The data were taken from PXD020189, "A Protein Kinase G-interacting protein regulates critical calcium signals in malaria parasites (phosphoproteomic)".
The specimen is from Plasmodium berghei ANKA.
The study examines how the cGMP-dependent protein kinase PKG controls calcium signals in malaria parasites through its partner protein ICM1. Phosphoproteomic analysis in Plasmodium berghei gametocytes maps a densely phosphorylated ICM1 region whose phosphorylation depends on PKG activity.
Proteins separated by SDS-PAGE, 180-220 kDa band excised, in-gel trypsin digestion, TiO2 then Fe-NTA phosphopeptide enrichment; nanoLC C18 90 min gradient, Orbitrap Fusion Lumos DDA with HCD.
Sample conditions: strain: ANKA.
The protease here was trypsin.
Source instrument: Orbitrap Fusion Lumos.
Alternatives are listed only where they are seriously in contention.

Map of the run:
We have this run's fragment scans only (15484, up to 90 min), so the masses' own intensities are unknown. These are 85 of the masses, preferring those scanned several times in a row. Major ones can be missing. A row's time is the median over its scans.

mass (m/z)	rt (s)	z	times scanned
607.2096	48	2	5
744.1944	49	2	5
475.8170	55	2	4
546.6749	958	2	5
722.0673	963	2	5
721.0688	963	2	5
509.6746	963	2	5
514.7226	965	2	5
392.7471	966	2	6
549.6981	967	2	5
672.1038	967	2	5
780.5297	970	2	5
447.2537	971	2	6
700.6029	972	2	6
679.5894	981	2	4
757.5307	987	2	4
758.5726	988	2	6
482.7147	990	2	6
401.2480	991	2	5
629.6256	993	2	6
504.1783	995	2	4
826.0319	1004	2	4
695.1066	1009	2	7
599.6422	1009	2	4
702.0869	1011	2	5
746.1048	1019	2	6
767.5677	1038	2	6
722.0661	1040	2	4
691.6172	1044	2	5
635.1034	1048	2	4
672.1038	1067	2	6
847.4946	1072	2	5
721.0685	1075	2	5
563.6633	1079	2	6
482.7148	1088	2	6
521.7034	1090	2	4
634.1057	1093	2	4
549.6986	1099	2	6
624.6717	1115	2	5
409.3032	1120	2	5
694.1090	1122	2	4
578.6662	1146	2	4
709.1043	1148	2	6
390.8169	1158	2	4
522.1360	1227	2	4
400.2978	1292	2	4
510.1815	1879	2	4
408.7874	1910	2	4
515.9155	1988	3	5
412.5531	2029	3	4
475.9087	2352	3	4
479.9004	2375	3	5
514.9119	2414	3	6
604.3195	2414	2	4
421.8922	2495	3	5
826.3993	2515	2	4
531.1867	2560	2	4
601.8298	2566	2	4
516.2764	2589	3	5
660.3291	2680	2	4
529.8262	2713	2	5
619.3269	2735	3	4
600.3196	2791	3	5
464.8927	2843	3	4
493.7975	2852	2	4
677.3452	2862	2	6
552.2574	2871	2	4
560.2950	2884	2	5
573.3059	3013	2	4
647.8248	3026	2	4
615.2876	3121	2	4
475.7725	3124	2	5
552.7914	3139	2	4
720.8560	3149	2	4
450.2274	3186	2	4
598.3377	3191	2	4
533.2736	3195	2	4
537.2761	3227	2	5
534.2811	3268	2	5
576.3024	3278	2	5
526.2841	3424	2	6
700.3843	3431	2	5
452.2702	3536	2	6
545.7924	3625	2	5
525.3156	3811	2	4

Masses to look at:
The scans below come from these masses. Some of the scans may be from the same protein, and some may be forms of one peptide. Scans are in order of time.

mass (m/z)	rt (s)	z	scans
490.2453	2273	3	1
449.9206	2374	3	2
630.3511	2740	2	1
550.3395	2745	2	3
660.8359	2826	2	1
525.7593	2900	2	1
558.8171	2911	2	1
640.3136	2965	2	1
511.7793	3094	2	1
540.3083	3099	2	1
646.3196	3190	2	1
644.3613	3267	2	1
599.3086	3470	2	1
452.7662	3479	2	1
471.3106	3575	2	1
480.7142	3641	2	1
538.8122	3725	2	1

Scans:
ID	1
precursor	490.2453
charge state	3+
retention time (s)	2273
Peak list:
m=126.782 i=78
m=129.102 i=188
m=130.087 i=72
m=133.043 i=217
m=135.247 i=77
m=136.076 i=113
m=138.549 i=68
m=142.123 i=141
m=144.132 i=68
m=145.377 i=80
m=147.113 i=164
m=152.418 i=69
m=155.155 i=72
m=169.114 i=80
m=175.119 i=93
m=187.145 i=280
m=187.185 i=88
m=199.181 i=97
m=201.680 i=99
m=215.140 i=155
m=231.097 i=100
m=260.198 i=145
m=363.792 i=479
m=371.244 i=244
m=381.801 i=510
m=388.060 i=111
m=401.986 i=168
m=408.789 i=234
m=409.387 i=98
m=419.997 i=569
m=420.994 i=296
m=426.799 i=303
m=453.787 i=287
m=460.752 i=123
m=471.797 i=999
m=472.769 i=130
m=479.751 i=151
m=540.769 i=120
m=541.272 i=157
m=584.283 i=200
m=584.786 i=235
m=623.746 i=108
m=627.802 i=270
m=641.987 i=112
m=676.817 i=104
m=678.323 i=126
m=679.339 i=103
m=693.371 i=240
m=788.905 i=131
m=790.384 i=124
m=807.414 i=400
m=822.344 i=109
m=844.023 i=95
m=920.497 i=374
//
Call: LTSSC[+57.0215]INFENKR (prob. 0.99)
Protein: HECT-type E3 ubiquitin transferase (PBANKA_0704500, A0A509AID3)
Fragment ions: y6 807.414; y7 920.497; a2 187.145; y10²⁺ 627.802; y5 693.371; y9²⁺ M+1 584.786; immonium C(cam) 133.043; y9²⁺ 584.283; y8²⁺ M+1 541.272; b2 215.140; y11²⁺ 678.323; y6-NH3 790.384; y7²⁺ 460.752; y8²⁺ 540.769; y1 175.119

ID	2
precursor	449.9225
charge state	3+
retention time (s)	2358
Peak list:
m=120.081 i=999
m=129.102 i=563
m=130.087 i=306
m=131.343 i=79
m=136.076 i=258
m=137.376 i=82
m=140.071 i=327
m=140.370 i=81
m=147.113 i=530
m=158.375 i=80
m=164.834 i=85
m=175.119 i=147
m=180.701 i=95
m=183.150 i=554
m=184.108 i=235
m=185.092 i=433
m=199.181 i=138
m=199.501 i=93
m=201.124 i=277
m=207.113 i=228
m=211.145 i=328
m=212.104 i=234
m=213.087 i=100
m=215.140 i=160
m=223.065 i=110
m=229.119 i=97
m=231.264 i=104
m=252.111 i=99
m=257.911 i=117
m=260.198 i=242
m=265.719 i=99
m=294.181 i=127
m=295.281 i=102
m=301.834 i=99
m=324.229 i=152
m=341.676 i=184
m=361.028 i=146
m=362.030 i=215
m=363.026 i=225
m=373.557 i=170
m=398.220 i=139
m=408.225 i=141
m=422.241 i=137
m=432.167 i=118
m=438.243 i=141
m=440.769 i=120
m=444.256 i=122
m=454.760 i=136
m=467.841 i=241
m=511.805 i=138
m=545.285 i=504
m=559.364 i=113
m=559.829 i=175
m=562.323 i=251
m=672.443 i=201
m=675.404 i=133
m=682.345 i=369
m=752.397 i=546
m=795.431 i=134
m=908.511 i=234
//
Call: QTPILLHHNFK (prob. 0.99)
Protein: HECT-type E3 ubiquitin transferase (PBANKA_0704500, A0A509AID3)
Fragment ions: immonium F 120.081; y1-H2O 129.102; y1 147.113; y4 545.285; y5 682.345; y1-NH3 130.087; y7 908.511; b2-H2O 212.104; y5²⁺ 341.676; y9²⁺ 559.829; y9³⁺ 373.557; int. PIL 324.229; y3 408.225; y6²⁺ 398.220; b4-H2O 422.241; y7²⁺ 454.760; y6 795.431; y2 294.181; b2-NH3 213.087

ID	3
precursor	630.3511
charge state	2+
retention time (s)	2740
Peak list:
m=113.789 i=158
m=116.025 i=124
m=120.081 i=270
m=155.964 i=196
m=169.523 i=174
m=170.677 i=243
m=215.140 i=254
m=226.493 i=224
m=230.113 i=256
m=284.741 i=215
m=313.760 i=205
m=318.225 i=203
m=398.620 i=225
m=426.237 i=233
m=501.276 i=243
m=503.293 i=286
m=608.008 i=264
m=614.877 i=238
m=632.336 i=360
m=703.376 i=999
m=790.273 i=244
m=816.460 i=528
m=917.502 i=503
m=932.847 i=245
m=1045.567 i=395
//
Call: ITQTLAEISQR (prob. 0.99)
Protein: phosphoinositide 5-phosphatase (PBANKA_0803200, A0A509AI70)
Fragment ions: y6 703.376; y7 816.460; y8 917.502; y9 1045.567; y5 632.336; y4 503.293; int. TQ 230.113; b2 215.140; b4-H2O 426.237

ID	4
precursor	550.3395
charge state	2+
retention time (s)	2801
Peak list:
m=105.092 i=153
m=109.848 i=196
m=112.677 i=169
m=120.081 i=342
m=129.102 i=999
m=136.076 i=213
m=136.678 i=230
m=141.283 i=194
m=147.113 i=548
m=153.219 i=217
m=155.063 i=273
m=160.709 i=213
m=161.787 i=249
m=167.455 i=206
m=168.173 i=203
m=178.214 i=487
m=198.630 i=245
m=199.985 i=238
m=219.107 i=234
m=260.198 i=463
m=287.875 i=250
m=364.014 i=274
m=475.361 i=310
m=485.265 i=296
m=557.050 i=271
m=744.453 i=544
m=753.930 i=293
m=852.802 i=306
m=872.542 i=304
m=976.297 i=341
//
Call: LNKIEIEIK (prob. 0.65); else NIKEIEIIK (prob. 0.15)
More than one sequence is compatible with the scan.
Fragment ions (first sequence): y1-H2O 129.102; y1 147.113; y6 744.453; y2 260.198; y7 872.542

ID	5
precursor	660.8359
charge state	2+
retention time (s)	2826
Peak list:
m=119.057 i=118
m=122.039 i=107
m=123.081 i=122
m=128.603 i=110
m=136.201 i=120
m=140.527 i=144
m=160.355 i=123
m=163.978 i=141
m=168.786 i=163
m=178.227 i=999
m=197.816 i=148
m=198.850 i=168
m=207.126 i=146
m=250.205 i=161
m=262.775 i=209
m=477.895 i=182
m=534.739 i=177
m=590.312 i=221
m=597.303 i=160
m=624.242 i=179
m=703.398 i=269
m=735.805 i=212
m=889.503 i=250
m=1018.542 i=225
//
Call: NSTESVLTDINK (prob. 0.90)
Protein: HECT-type E3 ubiquitin transferase (PBANKA_0704500, A0A509AID3)
Fragment ions: y6 703.398; y8 889.503; y9 1018.542; y5 590.312

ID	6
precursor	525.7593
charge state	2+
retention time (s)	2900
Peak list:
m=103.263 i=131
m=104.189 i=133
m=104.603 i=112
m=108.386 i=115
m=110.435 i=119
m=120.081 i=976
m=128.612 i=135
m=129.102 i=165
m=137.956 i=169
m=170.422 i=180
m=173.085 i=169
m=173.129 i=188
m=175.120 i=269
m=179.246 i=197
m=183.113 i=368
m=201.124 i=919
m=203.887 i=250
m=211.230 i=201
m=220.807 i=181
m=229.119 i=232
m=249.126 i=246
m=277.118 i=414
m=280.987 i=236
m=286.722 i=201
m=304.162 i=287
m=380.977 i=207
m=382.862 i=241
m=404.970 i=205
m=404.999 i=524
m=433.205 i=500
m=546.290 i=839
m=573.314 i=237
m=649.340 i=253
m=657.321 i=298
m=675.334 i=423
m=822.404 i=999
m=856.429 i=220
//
Call: EVFEIEER (prob. 0.99)
Protein: HECT-type E3 ubiquitin transferase (PBANKA_0704500, A0A509AID3)
Fragment ions: y6 822.404; immonium F 120.081; a2 201.124; y4 546.290; y3 433.205; y5 675.334; int. FE 277.118; y5-H2O 657.321; y2 304.162; y1 175.120; int. FE-CO 249.126; b2 229.119

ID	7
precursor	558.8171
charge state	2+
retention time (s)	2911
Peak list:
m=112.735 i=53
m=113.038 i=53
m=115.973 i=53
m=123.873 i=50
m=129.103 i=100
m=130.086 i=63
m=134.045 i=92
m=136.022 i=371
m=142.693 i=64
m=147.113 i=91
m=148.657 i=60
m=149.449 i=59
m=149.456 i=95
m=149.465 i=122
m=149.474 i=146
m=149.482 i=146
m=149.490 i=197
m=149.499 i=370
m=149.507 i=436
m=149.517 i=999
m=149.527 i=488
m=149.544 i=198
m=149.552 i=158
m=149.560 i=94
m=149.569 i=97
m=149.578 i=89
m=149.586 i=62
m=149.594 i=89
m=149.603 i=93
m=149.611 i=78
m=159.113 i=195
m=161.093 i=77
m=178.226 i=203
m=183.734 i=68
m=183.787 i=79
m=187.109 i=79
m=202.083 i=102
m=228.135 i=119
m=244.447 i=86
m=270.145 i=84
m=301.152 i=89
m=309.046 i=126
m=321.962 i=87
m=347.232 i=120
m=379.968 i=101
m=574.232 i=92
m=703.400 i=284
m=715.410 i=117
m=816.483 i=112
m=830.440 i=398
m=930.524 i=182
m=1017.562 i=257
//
Call: VSNLNIESIK (prob. 0.99)
Protein: HECT-type E3 ubiquitin transferase (PBANKA_0704500, A0A509AID3)
Fragment ions: y6 703.400; y9 1017.562; a2 159.113; y8 930.524; y3 347.232; y7 816.483; y1-H2O 129.103; y1 147.113; b3 301.152; b2 187.109; y1-NH3 130.086

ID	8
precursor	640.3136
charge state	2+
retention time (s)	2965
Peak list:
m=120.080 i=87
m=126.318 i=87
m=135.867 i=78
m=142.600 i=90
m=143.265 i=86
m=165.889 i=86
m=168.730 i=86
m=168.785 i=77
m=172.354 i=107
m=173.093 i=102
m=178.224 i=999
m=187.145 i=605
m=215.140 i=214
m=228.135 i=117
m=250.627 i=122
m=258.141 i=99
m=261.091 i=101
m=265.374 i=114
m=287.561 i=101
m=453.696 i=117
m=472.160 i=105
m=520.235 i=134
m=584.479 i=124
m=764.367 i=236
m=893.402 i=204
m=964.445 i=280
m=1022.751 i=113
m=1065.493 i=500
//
Call: TLTAEMIEESR (prob. 0.99)
Protein: HECT-type E3 ubiquitin transferase (PBANKA_0704500, A0A509AID3)
Fragment ions: a2 187.145; y9 1065.493; y8 964.445; y6 764.367; b2 215.140; y7 893.402; y4 520.235; int. TA 173.093; int. EM 261.091

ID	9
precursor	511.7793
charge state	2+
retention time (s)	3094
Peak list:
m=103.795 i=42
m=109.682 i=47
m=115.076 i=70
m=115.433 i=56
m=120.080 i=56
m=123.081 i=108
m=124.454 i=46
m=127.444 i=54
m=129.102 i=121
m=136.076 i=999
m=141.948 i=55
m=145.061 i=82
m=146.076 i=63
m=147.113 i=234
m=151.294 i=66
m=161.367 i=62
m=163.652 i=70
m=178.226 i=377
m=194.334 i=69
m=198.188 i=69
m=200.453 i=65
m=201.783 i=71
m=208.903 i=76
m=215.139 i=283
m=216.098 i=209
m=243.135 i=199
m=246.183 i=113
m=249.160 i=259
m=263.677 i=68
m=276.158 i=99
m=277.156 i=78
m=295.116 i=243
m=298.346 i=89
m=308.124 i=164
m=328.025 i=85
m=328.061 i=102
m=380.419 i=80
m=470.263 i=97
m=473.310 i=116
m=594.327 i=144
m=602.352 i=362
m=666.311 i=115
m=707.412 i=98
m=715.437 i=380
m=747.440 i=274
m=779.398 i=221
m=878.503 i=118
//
Call: SGYLENIVK (prob. 0.99)
Protein: Conserved oligomeric Golgi complex subunit 3, putative (PBANKA_1349600, A0A509AP64)
Fragment ions: immonium Y 136.076; y6 715.437; y5 602.352; y1 147.113; b3 308.124; y1-H2O 129.102; y7 878.503; y4 473.310; y2 246.183; int. LENI 470.263; b2 145.061

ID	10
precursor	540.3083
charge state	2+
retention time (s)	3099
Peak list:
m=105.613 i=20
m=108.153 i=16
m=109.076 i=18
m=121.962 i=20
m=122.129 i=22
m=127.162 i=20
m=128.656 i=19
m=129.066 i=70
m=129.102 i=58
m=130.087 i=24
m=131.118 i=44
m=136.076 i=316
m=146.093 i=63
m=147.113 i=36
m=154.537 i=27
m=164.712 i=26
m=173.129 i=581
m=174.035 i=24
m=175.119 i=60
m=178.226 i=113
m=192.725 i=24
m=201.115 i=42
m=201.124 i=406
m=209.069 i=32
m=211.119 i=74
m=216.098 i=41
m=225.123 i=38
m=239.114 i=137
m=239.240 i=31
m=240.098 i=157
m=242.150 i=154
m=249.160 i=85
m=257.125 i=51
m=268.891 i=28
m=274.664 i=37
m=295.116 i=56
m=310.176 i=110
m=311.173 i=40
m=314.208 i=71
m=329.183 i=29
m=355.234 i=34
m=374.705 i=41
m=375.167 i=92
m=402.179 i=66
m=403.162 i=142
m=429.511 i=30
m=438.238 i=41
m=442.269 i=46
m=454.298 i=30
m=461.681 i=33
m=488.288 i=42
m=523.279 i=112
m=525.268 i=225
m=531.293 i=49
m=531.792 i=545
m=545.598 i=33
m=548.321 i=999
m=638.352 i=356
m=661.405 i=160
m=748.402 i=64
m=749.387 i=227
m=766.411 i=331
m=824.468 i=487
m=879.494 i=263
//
Call: SLIQISQYK (prob. 0.99)
Protein: HECT-type E3 ubiquitin transferase (PBANKA_0704500, A0A509AID3)
Fragment ions: a2 173.129; precursor-NH3²⁺ 531.792; b2 201.124; y5 638.352; y6 766.411; immonium Y 136.076; y7 879.494; y6-NH3 749.387; y4 525.268; int. IQ 242.150; y2 310.176; b3 314.208; y6-H2O 748.402; y1-H2O 129.102; b4 442.269; int. SQ 216.098; y3 438.238; y6-H2O²⁺ 374.705; int. QIS-H2O 311.173; y1 147.113; int. LIQ 355.234; int. QIS 329.183; y1-NH3 130.087

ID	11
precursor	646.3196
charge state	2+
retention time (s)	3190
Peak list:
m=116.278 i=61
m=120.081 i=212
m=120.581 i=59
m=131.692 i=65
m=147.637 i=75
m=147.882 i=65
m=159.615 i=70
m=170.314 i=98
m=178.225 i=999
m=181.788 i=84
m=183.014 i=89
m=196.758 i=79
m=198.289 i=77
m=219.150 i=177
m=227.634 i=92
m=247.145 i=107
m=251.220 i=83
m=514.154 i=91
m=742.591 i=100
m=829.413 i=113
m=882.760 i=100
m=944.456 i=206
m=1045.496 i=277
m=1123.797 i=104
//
Call: VFTDSYYQLR (prob. 0.90)
Protein: HECT-type E3 ubiquitin transferase (PBANKA_0704500, A0A509AID3)
Fragment ions: y8 1045.496; immonium F 120.081; y7 944.456; a2 219.150; y6 829.413; b2 247.145

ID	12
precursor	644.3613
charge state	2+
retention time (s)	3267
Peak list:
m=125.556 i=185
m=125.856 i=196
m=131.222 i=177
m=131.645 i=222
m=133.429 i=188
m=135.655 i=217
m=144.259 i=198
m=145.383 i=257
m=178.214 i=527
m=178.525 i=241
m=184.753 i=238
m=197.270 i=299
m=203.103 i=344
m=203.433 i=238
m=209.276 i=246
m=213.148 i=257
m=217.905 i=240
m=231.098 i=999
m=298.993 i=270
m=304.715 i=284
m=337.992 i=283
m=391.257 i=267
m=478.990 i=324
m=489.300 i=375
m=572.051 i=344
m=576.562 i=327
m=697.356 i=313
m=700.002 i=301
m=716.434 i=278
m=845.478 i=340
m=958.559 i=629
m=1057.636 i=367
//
Call: TEVIENLGTIAK (prob. 0.90)
Protein: Heat shock protein 90, putative (PBANKA_0929900, A0A509AK21)
Fragment ions: b2 231.098; y9 958.559; y5 489.300; y10 1057.636; a2 203.103; y8 845.478; y7 716.434

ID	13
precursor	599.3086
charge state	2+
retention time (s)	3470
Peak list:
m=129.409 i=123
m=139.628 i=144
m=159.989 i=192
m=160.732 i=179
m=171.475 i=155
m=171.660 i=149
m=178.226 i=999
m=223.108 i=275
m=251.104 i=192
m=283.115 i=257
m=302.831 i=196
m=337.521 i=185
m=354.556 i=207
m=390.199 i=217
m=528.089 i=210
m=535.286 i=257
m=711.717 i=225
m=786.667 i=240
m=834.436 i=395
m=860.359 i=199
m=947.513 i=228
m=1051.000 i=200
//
Call: SYLDALSSSVR (prob. 0.90)
Protein: HECT-type E3 ubiquitin transferase (PBANKA_0704500, A0A509AID3)
Fragment ions: y8 834.436; a2 223.108; y5 535.286; y9 947.513; b2 251.104

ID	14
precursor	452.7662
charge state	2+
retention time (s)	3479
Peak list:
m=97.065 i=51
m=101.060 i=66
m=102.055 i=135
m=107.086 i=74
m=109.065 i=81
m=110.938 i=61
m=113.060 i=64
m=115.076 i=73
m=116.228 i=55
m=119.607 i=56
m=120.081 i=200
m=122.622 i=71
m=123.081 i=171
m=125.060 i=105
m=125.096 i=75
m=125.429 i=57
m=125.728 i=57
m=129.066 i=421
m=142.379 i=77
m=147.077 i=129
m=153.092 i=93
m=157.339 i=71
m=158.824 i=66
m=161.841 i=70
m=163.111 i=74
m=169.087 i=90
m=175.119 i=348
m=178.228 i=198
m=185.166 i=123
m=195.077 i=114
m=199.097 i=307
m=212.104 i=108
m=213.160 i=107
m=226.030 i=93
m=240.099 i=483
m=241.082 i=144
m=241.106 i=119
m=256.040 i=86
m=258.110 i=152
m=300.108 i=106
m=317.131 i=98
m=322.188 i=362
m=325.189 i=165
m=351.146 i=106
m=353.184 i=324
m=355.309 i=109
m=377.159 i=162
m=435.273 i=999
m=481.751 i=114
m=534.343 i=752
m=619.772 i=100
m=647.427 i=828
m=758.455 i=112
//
Call: EQLVLFR (prob. 0.99)
Protein: HECT-type E3 ubiquitin transferase (PBANKA_0704500, A0A509AID3)
Fragment ions: y3 435.273; y5 647.427; y4 534.343; b2-H2O 240.099; y2 322.188; y1 175.119; b3-H2O 353.184; immonium F 120.081; b2 258.110; b2-NH3 241.082; a1 102.055; int. LV-CO 185.166; y6-NH3 758.455; int. LV 213.160

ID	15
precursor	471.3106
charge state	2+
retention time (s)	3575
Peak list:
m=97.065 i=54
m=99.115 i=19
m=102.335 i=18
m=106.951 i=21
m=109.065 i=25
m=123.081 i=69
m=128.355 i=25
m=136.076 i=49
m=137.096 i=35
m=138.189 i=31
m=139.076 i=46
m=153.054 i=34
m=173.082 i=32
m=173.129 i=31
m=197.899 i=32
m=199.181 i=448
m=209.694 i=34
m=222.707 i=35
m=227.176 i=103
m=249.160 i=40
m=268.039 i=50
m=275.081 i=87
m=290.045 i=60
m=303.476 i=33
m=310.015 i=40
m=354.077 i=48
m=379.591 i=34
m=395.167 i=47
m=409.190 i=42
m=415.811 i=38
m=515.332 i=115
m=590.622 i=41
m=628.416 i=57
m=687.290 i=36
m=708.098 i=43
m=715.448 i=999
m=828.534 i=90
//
Call: IISLVQIR (prob. 0.95)
Protein: phosphoinositide 5-phosphatase (PBANKA_0803200, A0A509AI70)
Fragment ions: y6 715.448; a2 199.181; y4 515.332; b2 227.176; y7 828.534; y5 628.416

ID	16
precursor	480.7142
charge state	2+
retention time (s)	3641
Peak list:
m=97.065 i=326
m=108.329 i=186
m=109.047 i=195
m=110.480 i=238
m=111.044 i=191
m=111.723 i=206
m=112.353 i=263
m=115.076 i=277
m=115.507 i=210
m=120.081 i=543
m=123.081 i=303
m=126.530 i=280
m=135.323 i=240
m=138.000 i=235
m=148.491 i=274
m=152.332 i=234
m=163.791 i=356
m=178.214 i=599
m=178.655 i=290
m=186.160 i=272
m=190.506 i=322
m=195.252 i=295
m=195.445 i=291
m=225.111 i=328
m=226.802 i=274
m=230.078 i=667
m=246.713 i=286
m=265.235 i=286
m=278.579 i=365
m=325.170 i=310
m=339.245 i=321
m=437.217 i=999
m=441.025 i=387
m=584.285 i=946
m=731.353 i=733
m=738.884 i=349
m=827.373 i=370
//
Call: DNFFFDR (prob. 0.90)
Protein: HECT-type E3 ubiquitin transferase (PBANKA_0704500, A0A509AID3)
Fragment ions: y3 437.217; y4 584.285; y5 731.353; b2 230.078; immonium F 120.081; y6-H2O 827.373

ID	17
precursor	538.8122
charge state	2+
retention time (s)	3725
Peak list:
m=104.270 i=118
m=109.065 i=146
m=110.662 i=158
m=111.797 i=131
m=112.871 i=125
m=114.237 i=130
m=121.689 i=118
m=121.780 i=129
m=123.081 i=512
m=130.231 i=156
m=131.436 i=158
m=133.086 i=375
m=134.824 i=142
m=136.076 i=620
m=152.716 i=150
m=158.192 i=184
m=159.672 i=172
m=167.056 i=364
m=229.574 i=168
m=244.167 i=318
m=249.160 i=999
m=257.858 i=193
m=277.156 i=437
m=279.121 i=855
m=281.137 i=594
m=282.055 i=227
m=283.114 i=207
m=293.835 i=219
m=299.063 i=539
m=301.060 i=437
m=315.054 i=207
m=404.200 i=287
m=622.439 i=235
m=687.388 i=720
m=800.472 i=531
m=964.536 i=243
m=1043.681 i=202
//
Call: IYIGLIC[+57.0215]PK (prob. 0.98)
Protein: HECT-type E3 ubiquitin transferase (PBANKA_0704500, A0A509AID3)
Fragment ions: a2 249.160; y6 687.388; immonium Y 136.076; y7 800.472; b2 277.156; y2 244.167; y3 404.200

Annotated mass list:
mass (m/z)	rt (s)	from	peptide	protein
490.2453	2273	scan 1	LTSSC[+57.0215]INFENKR	HECT-type E3 ubiquitin transferase (A0A509AID3)
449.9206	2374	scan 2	QTPILLHHNFK	HECT-type E3 ubiquitin transferase (A0A509AID3)
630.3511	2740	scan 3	ITQTLAEISQR	phosphoinositide 5-phosphatase (A0A509AI70)
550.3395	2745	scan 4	LNKIEIEIK (uncertain)	-
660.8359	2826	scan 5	NSTESVLTDINK	HECT-type E3 ubiquitin transferase (A0A509AID3)
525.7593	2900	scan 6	EVFEIEER	HECT-type E3 ubiquitin transferase (A0A509AID3)
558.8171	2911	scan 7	VSNLNIESIK	HECT-type E3 ubiquitin transferase (A0A509AID3)
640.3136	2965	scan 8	TLTAEMIEESR	HECT-type E3 ubiquitin transferase (A0A509AID3)
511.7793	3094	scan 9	SGYLENIVK	Conserved oligomeric Golgi complex subunit 3, putative (A0A509AP64)
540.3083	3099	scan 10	SLIQISQYK	HECT-type E3 ubiquitin transferase (A0A509AID3)
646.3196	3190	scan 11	VFTDSYYQLR	HECT-type E3 ubiquitin transferase (A0A509AID3)
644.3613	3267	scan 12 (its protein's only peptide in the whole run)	TEVIENLGTIAK	Heat shock protein 90, putative (A0A509AK21) (rests on one peptide)
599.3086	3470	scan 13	SYLDALSSSVR	HECT-type E3 ubiquitin transferase (A0A509AID3)
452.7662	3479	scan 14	EQLVLFR	HECT-type E3 ubiquitin transferase (A0A509AID3)
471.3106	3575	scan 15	IISLVQIR	phosphoinositide 5-phosphatase (A0A509AI70)
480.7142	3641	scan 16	DNFFFDR	HECT-type E3 ubiquitin transferase (A0A509AID3)
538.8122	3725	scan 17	IYIGLIC[+57.0215]PK	HECT-type E3 ubiquitin transferase (A0A509AID3)

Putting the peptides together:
- Scans 1, 2, 5, 6, 7, 8, 10, 11, 13, 14, 16 and 17: 12 peptides of HECT-type E3 ubiquitin transferase (PBANKA_0704500, A0A509AID3). These scans cover residues 313-321, 1124-1130, 3380-3387, 3422-3433, 4208-4214, 5661-5671, 5719-5729, 6984-6993, 7079-7089, 7094-7105, 7133-7142 and 7263-7271 of its 7480 residues.
- Scans 3 and 15: 2 peptides of phosphoinositide 5-phosphatase (PBANKA_0803200, A0A509AI70). These scans cover residues 925-932 and 1739-1749 of its 2511 residues.